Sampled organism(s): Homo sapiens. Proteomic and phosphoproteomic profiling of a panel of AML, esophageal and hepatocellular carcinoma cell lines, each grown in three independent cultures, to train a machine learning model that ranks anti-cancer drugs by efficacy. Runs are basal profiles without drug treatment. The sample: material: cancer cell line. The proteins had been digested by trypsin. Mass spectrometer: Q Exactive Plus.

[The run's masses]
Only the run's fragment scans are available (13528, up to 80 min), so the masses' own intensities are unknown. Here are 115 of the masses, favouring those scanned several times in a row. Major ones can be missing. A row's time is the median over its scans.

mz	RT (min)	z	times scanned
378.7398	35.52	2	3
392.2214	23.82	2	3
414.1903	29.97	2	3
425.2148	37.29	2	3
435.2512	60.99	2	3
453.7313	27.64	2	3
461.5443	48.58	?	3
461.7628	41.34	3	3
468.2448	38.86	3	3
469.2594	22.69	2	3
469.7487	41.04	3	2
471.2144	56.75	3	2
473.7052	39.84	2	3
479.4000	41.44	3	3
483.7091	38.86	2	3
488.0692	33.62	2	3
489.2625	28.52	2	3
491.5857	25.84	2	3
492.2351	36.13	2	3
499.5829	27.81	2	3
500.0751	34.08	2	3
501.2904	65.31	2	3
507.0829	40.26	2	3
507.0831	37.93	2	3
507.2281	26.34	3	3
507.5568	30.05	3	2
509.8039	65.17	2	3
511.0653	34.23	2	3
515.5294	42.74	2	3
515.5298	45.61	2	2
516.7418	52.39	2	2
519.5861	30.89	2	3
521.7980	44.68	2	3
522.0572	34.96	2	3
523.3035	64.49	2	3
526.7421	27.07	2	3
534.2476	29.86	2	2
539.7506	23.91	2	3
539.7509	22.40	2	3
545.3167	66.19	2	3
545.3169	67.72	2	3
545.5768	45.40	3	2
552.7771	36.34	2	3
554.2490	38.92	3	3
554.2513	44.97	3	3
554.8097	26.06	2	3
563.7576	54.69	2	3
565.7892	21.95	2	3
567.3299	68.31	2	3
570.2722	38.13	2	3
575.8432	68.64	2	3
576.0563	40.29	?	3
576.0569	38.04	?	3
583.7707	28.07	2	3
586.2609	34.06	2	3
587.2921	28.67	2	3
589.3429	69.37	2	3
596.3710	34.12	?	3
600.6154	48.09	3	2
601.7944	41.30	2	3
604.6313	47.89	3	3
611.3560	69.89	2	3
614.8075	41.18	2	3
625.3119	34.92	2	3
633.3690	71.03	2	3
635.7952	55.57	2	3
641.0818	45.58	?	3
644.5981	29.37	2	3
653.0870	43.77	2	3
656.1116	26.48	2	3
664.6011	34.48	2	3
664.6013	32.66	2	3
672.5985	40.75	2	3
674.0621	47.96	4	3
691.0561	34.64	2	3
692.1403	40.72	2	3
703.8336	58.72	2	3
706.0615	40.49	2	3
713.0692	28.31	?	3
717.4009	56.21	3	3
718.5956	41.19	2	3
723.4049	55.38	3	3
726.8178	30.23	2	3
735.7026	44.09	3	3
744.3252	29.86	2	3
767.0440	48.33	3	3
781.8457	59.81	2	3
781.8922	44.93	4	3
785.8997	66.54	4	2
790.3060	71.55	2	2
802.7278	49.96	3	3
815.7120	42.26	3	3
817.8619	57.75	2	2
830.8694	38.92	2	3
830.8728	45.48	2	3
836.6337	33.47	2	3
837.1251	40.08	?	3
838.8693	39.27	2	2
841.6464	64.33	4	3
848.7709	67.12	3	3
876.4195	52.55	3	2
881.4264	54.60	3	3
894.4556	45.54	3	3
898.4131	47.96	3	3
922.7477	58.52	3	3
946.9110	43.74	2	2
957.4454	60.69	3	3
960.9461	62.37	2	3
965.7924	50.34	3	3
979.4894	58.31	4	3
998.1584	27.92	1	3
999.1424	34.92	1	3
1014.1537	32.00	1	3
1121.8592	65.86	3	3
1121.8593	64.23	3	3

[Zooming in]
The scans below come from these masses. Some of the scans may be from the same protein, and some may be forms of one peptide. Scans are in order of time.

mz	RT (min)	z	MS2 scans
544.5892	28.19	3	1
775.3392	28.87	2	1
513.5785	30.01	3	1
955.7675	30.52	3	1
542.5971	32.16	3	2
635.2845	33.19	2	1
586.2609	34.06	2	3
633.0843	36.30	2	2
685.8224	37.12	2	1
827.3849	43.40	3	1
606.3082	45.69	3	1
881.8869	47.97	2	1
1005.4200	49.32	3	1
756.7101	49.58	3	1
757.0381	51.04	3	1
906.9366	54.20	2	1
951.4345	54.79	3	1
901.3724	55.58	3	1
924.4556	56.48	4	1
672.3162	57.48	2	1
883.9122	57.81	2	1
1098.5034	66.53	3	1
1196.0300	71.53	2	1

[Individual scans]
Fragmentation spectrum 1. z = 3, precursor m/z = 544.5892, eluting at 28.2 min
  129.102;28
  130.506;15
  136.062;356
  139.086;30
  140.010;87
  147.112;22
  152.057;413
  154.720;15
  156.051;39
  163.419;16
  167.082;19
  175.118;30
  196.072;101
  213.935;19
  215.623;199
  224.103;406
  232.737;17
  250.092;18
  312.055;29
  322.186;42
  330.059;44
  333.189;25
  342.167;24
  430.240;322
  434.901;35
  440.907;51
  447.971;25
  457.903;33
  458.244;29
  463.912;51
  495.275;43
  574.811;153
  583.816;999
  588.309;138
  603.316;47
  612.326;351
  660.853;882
Identified fragments: 175.118 = y1; 333.189 = y3; 430.240 = y4; 215.623 = y4²⁺; 588.309 = y6; 583.816 = y11²⁺; 612.326 = y12²⁺; 660.853 = y13²⁺; 440.907 = y13³⁺; 312.055 = b3; 574.811 = y11-H2O²⁺; 603.316 = y12-H2O²⁺
Proposed peptide: GSS[Phospho]PGPRPVEGTPASR
Est. probability: 60%
Alternatives: GS[Phospho]SPGPRPVEGTPASR (30%)

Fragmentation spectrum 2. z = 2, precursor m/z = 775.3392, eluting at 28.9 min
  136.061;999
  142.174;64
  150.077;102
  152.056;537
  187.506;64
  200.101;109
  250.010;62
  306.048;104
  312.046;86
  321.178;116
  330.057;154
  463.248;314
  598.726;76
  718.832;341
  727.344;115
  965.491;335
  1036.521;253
Identified fragments: 321.178 = y3; 463.248 = y5; 965.491 = y11; 1036.521 = y12
Proposed peptide: TS[Phospho]TGSASSSAAVAASSK
Est. probability: 35%
Alternatives: TST[Phospho]GSASSSAAVAASSK (20%); T[Phospho]STGSASSSAAVAASSK (15%); TSTGS[Phospho]ASSSAAVAASSK (15%)

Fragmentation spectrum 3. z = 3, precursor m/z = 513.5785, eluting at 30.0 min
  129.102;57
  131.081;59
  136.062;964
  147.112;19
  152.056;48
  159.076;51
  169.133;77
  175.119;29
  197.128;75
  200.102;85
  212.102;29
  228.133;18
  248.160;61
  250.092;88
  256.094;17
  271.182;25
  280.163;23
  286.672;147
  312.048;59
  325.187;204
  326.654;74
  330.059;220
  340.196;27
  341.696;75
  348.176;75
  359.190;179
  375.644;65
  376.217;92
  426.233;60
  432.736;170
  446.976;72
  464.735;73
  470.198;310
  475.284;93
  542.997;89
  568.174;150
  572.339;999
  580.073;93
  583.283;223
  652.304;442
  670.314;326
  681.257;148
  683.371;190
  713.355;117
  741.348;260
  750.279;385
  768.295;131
Identified fragments: 147.112 = y1; 248.160 = y2; 376.217 = y3; 475.284 = y4; 572.339 = y5; 286.672 = y5²⁺; 568.174 = b4; 681.257 = b5; 768.295 = b6; 129.102 = y1-H2O; 359.190 = y3-NH3; 683.371 = y6-NH3; 341.696 = y6-H2O²⁺; 470.198 = b4-H3PO4; 583.283 = b5-H3PO4; 670.314 = b6-H3PO4; 750.279 = b6-H2O; 375.644 = b6-H2O²⁺; 741.348 = b7-H3PO4; 131.081 = internal SA-CO; 159.076 = internal SA; 169.133 = internal PV-CO; 197.128 = internal PV; 200.102 = internal AQ; 228.133 = internal VQ; 325.187 = internal QPV; 426.233 = internal PVQT
Proposed peptide: S[Phospho]REDLSAQPVQTK
Est. probability: 99%

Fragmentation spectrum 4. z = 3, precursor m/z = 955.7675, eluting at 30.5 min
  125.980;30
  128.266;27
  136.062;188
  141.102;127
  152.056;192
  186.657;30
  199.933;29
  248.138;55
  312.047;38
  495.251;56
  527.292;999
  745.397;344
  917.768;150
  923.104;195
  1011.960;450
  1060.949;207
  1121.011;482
Identified fragments: 527.292 = y5; 1060.949 = y24²⁺; 495.251 = b5; 745.397 = b7; 1011.960 = y24-H3PO4²⁺; 248.138 = b3-H2O; 1121.011 = b26-H3PO4²⁺; 141.102 = a2; 923.104 = prec-H3PO4³⁺
Proposed peptide: APPQTHLPSGASSGTGSASATHGGGS[Phospho]PPGTR
Est. probability: 35%
Alternatives: APPQTHLPSGASSGTGSASAT[Phospho]HGGGSPPGTR (5%)

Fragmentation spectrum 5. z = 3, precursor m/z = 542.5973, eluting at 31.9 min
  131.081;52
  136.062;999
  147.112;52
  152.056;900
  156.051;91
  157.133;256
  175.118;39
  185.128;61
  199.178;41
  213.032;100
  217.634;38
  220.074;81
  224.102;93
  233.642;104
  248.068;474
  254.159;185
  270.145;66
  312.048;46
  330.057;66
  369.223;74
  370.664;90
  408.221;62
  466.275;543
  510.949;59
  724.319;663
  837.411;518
Identified fragments: 175.118 = y1; 369.223 = y3; 466.275 = y4; 233.642 = y4²⁺; 254.159 = b2
Proposed peptide: RPS[Phospho]VNGEPGSVPPPR
Est. probability: 45%
Alternatives: RPSVNGEPGS[Phospho]VPPPR (40%)

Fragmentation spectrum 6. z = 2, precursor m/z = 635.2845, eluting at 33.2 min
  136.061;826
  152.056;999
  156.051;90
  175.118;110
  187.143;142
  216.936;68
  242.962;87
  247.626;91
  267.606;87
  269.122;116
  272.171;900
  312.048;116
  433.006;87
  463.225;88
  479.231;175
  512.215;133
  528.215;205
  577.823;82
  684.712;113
Identified fragments: no assignments
Proposed peptide: unknown

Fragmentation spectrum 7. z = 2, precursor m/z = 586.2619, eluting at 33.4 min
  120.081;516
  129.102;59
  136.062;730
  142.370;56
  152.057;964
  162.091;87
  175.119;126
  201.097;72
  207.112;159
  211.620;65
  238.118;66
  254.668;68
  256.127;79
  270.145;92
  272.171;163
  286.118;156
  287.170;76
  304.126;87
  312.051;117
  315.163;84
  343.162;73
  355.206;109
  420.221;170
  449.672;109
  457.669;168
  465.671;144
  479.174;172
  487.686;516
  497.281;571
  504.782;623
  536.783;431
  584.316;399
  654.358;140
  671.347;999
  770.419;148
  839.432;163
Identified fragments: 175.119 = y1; 272.171 = y2; 497.281 = y4; 584.316 = y5; 671.347 = y6; 770.419 = y7; 839.432 = y8-H3PO4; 420.221 = y8-H3PO4²⁺; 304.126 = b3-H3PO4; 207.112 = a2; 120.081 = imm(F)
Proposed peptide: FSS[Phospho]VSSPQPR
Est. probability: 95%

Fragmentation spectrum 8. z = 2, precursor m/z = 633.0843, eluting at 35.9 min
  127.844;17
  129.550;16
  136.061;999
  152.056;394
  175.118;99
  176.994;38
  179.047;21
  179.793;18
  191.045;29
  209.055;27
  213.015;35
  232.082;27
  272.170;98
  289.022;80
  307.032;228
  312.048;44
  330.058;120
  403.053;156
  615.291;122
Identified fragments: no assignments
Proposed peptide: unassigned

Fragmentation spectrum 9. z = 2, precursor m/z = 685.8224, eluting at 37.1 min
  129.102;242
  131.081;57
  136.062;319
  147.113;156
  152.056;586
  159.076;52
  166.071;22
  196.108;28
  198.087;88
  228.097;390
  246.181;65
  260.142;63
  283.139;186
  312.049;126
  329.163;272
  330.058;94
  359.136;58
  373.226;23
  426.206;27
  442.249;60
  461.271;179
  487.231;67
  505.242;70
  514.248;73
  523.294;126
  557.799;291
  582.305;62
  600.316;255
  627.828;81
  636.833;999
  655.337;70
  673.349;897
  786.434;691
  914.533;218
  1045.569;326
Identified fragments: 147.113 = y1; 246.181 = y2; 461.271 = y4; 673.349 = y6; 786.434 = y7; 914.533 = y8; 1045.569 = y9; 523.294 = y9²⁺; 159.076 = b2; 129.102 = y1-H2O; 655.337 = y6-H2O; 557.799 = y10-H3PO4²⁺; 228.097 = b3-H3PO4; 359.136 = b4-H3PO4; 487.231 = b5-H3PO4; 600.316 = b6-H3PO4; 514.248 = b10-H3PO4²⁺; 131.081 = a2; 636.833 = prec-H3PO4²⁺; 260.142 = internal MK; 373.226 = internal MKL
Proposed peptide: SAS[Phospho]MKLPDNTVK
Est. probability: 99%

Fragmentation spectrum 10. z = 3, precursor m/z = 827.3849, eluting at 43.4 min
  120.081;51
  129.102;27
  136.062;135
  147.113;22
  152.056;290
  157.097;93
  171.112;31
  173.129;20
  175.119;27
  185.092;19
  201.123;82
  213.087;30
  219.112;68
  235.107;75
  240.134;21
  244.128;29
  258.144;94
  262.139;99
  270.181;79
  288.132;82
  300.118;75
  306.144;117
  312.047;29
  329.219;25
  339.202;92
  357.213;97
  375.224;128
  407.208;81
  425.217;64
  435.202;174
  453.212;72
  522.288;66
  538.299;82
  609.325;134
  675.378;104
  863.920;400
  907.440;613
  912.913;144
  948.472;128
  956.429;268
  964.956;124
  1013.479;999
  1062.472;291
Identified fragments: 175.119 = y1; 675.378 = y7; 948.472 = y10; 912.913 = y18²⁺; 956.429 = y19²⁺; 1062.472 = y21²⁺; 157.097 = b2; 270.181 = b3; 357.213 = b4; 863.920 = y18-H3PO4²⁺; 907.440 = y19-H3PO4²⁺; 964.956 = y20-H3PO4²⁺; 1013.479 = y21-H3PO4²⁺; 339.202 = b4-H2O; 129.102 = a2; 329.219 = a4; 171.112 = internal GL; 173.129 = internal LS-CO; 185.092 = internal SP; 201.123 = internal LS; 213.087 = internal PD; 240.134 = internal GLS-H2O; 244.128 = internal VGS; 258.144 = internal GLS; 300.118 = internal SPD
Proposed peptide: VGLSPDSPAGDRNS[Phospho]VGSEGSVGSIR
Est. probability: 85%

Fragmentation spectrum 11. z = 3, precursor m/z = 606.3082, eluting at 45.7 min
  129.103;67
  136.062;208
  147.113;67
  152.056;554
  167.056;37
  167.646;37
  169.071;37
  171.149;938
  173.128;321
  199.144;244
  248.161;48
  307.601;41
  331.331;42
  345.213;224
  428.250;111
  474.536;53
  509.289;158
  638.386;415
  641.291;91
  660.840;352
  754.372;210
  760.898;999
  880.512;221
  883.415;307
Identified fragments: 147.113 = y1; 248.161 = y2; 345.213 = y3; 199.144 = b2; 129.103 = y1-H2O; 428.250 = y4-H3PO4; 638.386 = y6-H3PO4; 880.512 = y8-H3PO4; 509.289 = y9-H3PO4²⁺; 660.840 = y12-H3PO4²⁺; 760.898 = y14-H3PO4²⁺; 171.149 = a2
Proposed peptide: VVSISSEHLEPIT[Phospho]PTK
Est. probability: 99%

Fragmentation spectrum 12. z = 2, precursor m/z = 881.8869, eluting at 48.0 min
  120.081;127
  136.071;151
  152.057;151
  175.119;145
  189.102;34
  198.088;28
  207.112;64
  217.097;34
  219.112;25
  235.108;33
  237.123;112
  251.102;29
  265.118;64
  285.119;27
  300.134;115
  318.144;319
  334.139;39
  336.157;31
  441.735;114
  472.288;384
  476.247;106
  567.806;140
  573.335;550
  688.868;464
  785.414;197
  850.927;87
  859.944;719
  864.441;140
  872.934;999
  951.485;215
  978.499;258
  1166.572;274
Identified fragments: 175.119 = y1; 472.288 = y4; 573.335 = y5; 785.414 = y7; 441.735 = y8²⁺; 235.108 = b2; 336.157 = b3; 951.485 = y9-H3PO4; 476.247 = y9-H3PO4²⁺; 1166.572 = y11-H3PO4; 217.097 = b2-H2O; 318.144 = b3-H2O; 207.112 = a2; 237.123 = internal TY-CO; 251.102 = internal YS; 265.118 = internal TY; 120.081 = imm(F)
Proposed peptide: FSTYSQS[Phospho]PPDTPSLR
Est. probability: 99%

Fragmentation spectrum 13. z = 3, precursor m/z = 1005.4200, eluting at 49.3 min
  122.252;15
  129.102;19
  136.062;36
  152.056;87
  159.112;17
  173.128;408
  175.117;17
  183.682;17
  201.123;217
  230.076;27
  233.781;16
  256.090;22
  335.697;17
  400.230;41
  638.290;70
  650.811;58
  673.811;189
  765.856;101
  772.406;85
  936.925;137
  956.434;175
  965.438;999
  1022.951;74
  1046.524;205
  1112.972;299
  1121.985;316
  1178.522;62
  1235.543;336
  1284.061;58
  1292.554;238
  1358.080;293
Identified fragments: 175.117 = y1; 400.230 = y3; 772.406 = y6; 650.811 = y11²⁺; 765.856 = y13²⁺; 936.925 = y16²⁺; 965.438 = y17²⁺; 1022.951 = y18²⁺; 201.123 = b2; 956.434 = y17-H2O²⁺; 1121.985 = y20-H3PO4²⁺; 1178.522 = y21-H3PO4²⁺; 1235.543 = y23-H3PO4²⁺; 173.128 = a2; 230.076 = internal DGG
Proposed peptide: TVMDGGLES[Phospho]DGPNMTENGLEDESRPQR
Est. probability: 90%

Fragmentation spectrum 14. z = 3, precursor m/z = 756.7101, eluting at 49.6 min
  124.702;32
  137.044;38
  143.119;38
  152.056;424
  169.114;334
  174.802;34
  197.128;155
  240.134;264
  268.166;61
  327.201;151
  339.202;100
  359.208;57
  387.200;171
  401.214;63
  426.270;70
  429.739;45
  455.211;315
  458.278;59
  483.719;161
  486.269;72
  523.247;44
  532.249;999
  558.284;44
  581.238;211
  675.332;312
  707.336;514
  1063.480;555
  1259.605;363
Identified fragments: 401.214 = y3; 581.238 = y12²⁺; 197.128 = b2; 268.166 = b3; 339.202 = b4; 486.269 = b5; 455.211 = y10-H3PO4²⁺; 483.719 = y11-H3PO4²⁺; 1063.480 = y12-H3PO4; 532.249 = y12-H3PO4²⁺; 1259.605 = y14-H3PO4; 458.278 = a5; 240.134 = internal PAA; 327.201 = internal PTK; 387.200 = internal PAAF; 426.270 = internal PTKV
Proposed peptide: VPAAFPTKVPVPGPGS[Phospho]GGNGPER
Est. probability: 90%

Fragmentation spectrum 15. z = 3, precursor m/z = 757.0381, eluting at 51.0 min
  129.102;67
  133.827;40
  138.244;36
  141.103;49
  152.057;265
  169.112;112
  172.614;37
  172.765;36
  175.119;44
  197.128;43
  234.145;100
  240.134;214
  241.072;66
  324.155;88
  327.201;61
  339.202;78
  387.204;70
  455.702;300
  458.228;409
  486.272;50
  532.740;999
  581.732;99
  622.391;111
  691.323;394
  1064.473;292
Identified fragments: 175.119 = y1; 458.228 = y4; 197.128 = b2; 339.202 = b4; 486.272 = b5; 455.702 = y10-H2O²⁺; 1064.473 = y12-H2O; 532.740 = y12-H2O²⁺; 240.134 = internal PAA; 387.204 = internal PAAF
Proposed peptide: VPAAFPT[Phospho]KVPVPGPGSGGN[Deamidated]GPER
Est. probability: 30%

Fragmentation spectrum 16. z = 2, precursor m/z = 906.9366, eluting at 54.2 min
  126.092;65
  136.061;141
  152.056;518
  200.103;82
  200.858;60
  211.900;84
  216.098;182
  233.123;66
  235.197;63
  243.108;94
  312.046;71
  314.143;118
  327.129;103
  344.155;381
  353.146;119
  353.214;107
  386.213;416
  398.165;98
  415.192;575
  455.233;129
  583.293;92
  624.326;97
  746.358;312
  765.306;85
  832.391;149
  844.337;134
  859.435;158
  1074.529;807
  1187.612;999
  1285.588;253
Identified fragments: 386.213 = y3; 844.337 = y6; 1285.588 = y10; 216.098 = b2; 344.155 = b3; 415.192 = b4; 455.233 = y4-H3PO4; 583.293 = y5-H3PO4; 746.358 = y6-H3PO4; 859.435 = y7-H3PO4; 1074.529 = y9-H3PO4; 1187.612 = y10-H3PO4; 327.129 = b3-NH3; 398.165 = b4-NH3; 200.103 = internal QA; 243.108 = internal NQ; 314.143 = internal NQA
Proposed peptide: TNQAILSQLYQS[Phospho]PNR
Est. probability: 99%

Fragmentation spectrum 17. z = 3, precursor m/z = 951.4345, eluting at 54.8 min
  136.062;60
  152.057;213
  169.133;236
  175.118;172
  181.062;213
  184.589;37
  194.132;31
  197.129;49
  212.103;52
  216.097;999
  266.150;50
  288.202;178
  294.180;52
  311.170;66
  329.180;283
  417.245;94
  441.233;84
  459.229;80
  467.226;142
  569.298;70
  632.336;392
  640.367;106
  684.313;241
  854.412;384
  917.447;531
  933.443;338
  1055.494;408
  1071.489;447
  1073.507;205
Identified fragments: 175.118 = y1; 288.202 = y2; 417.245 = y3; 632.336 = y5; 933.443 = y8; 467.226 = y8²⁺; 216.097 = b2; 329.180 = b3; 640.367 = b6; 311.170 = b3-H2O; 169.133 = internal PV-CO; 197.129 = internal PV; 212.103 = internal NP; 441.233 = internal PTLE
Proposed peptide: SQLPTLEQDGGTQNPVSS[Phospho]PGM[Oxidation]SQELR
Est. probability: 65%
Alternatives: SQLPTLEQDGGTQNPVS[Phospho]SPGM[Oxidation]SQELR (20%)

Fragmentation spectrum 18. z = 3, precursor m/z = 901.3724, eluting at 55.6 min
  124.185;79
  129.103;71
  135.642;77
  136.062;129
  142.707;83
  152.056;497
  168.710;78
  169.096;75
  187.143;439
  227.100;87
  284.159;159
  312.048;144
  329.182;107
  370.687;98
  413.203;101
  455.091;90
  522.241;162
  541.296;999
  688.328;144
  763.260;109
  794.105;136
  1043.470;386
Identified fragments: 541.296 = y5; 688.328 = y6; 1043.470 = y9; 522.241 = y9²⁺; 129.103 = y1-H2O; 329.182 = y3-H2O; 284.159 = b3-H3PO4; 187.143 = a2; 227.100 = internal EP
Proposed peptide: TLS[Phospho]VAAAFNEDEDSEPEEM[Oxidation]PPEAK
Est. probability: 30%
Alternatives: T[Phospho]LSVAAAFNEDEDSEPEEM[Oxidation]PPEAK (15%); TLSVAAAFNEDEDS[Phospho]EPEEM[Oxidation]PPEAK (10%)

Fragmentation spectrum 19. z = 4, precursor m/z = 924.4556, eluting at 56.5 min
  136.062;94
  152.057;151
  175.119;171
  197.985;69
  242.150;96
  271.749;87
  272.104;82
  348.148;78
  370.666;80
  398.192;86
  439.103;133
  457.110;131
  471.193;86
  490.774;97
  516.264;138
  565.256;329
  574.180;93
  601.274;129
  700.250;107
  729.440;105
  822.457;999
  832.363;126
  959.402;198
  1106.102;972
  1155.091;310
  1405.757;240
Identified fragments: 175.119 = y1; 822.457 = y7; 1405.757 = y14; 1155.091 = y23²⁺; 959.402 = b9; 565.256 = b11²⁺; 1106.102 = y23-H3PO4²⁺; 700.250 = b7-H2O; 471.193 = b9-H2O²⁺; 516.264 = b11-H3PO4²⁺; 242.150 = internal LQ
Proposed peptide: AHSS[Phospho]PASLQLGAVSPGTLT[Phospho]PTGVVSGPAATPTAQHLR
Est. probability: 20%
Alternatives: AHS[Phospho]SPASLQLGAVSPGTLT[Phospho]PTGVVSGPAATPTAQHLR (5%); AHSS[Phospho]PASLQLGAVSPGTLTPT[Phospho]GVVSGPAATPTAQHLR (5%); AHSS[Phospho]PASLQLGAVSPGTLTPTGVVSGPAAT[Phospho]PTAQHLR (5%)

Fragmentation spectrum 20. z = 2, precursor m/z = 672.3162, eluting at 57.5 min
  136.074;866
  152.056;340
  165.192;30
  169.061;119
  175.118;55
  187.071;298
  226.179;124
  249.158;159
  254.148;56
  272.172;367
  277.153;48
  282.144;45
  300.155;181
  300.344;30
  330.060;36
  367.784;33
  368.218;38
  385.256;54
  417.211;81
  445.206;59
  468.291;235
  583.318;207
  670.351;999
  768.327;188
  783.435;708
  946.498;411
Identified fragments: 175.118 = y1; 272.172 = y2; 385.256 = y3; 768.327 = y6; 187.071 = b2; 300.155 = b3; 468.291 = y4-H3PO4; 583.318 = y5-H3PO4; 670.351 = y6-H3PO4; 783.435 = y7-H3PO4; 946.498 = y8-H3PO4; 169.061 = b2-H2O; 282.144 = b3-H2O; 445.206 = b4-H2O; 249.158 = internal LY-CO; 277.153 = internal LY; 136.074 = imm(Y)
Proposed peptide: EGLYLSDT[Phospho]LPR
Est. probability: 95%

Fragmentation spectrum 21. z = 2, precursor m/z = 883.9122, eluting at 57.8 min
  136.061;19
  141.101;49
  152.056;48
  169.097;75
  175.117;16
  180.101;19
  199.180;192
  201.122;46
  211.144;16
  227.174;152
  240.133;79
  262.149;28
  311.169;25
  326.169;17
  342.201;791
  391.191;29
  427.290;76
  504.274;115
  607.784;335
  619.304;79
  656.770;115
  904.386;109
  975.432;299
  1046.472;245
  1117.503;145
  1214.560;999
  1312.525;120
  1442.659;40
Identified fragments: 262.149 = y2; 391.191 = y3; 504.274 = y4; 619.304 = y5; 1312.525 = y12; 656.770 = y12²⁺; 227.174 = b2; 342.201 = b3; 904.386 = y8-H3PO4; 975.432 = y9-H3PO4; 1046.472 = y10-H3PO4; 1117.503 = y11-H3PO4; 1214.560 = y12-H3PO4; 607.784 = y12-H3PO4²⁺; 1442.659 = y14-H3PO4; 199.180 = a2; 141.101 = internal PA-CO; 169.097 = internal PA; 211.144 = internal LP; 240.133 = internal PAA; 311.169 = internal PAAA; 326.169 = internal DLP
Proposed peptide: LLDLPAAAS[Phospho]SEDIERS
Est. probability: 55%
Alternatives: LLDLPAAASS[Phospho]EDIERS (45%)

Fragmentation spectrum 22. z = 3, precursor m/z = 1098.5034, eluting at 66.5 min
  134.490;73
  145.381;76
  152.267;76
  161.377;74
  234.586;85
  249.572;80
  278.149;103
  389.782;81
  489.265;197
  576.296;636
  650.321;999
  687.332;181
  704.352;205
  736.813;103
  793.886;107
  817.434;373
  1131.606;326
Identified fragments: 489.265 = y5; 576.296 = y6; 704.352 = y7; 817.434 = y8; 1131.606 = y11; 687.332 = y7-NH3; 650.321 = b7-H3PO4
Proposed peptide: HSVTAAT[Phospho]PPPS[Phospho]PTSGESGDLLSNLLQSPSSAK
Est. probability: 20%
Alternatives: HS[Phospho]VTAATPPPS[Phospho]PTSGESGDLLSNLLQSPSSAK (5%); HSVTAAT[Phospho]PPPSPTSGES[Phospho]GDLLSNLLQSPSSAK (5%); HSVTAAT[Phospho]PPPSPTS[Phospho]GESGDLLSNLLQSPSSAK (5%)

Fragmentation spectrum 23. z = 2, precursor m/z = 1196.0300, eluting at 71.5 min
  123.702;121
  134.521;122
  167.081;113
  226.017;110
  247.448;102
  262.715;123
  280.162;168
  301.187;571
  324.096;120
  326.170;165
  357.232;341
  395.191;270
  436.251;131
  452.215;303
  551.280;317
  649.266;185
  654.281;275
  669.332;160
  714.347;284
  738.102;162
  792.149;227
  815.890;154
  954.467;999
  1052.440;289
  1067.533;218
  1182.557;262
Identified fragments: 301.187 = y3; 1052.440 = y10; 324.096 = b3; 649.266 = b6; 669.332 = y7-H3PO4; 954.467 = y10-H3PO4; 1067.533 = y11-H3PO4; 1182.557 = y12-H3PO4; 436.251 = b5-H3PO4; 551.280 = b6-H3PO4; 714.347 = b7-H3PO4; 326.170 = internal PLD
Proposed peptide: VGS[Phospho]PLDYSLVDLPSTNGQS[Phospho]PGK
Est. probability: 85%

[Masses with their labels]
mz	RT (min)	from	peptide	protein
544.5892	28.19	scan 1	GSS[Phospho]PGPRPVEGTPASR (site uncertain)	CHAF1B
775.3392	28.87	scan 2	TS[Phospho]TGSASSSAAVAASSK (site uncertain)	CLIP2
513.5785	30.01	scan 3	S[Phospho]REDLSAQPVQTK	TJP1
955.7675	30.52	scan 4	APPQTHLPSGASSGTGSASATHGGGS[Phospho]PPGTR (only a guess)	BAG6, if the peptide is right
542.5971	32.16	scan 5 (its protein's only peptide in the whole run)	RPS[Phospho]VNGEPGSVPPPR (site uncertain)	EHBP1L1 (rests on one peptide)
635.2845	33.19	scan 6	unknown	-
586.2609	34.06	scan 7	FSS[Phospho]VSSPQPR	NHSL3
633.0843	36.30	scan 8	unknown	-
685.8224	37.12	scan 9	SAS[Phospho]MKLPDNTVK	LAD1
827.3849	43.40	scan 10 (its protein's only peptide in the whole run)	VGLSPDSPAGDRNS[Phospho]VGSEGSVGSIR	CASKIN2 (rests on one peptide)
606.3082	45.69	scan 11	VVSISSEHLEPIT[Phospho]PTK	SUPT5H
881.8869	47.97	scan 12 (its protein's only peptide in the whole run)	FSTYSQS[Phospho]PPDTPSLR	RIPOR1 (rests on one peptide)
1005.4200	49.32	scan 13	TVMDGGLES[Phospho]DGPNMTENGLEDESRPQR	FXR2
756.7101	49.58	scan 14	VPAAFPTKVPVPGPGS[Phospho]GGNGPER	FAM83H
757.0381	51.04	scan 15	VPAAFPT[Phospho]KVPVPGPGSGGN[Deamidated]GPER (only a guess)	FAM83H, if the peptide is right
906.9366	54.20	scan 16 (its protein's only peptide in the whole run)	TNQAILSQLYQS[Phospho]PNR	ELAVL2 (rests on one peptide)
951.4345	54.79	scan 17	SQLPTLEQDGGTQNPVSS[Phospho]PGM[Oxidation]SQELR (site uncertain)	YAP1
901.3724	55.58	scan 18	TLS[Phospho]VAAAFNEDEDSEPEEM[Oxidation]PPEAK (only a guess)	PCNP, if the peptide is right
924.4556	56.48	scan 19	AHSS[Phospho]PASLQLGAVSPGTLT[Phospho]PTGVVSGPAATPTAQHLR (only a guess)	YAP1, if the peptide is right
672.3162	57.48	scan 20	EGLYLSDT[Phospho]LPR	PHLDB2
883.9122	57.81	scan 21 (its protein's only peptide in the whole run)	LLDLPAAAS[Phospho]SEDIERS (site uncertain)	GAL (rests on one peptide)
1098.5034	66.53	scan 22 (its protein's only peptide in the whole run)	HSVTAAT[Phospho]PPPS[Phospho]PTSGESGDLLSNLLQSPSSAK (only a guess)	XPO6, if the peptide is right (rests on one peptide)
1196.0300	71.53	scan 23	VGS[Phospho]PLDYSLVDLPSTNGQS[Phospho]PGK	RSF1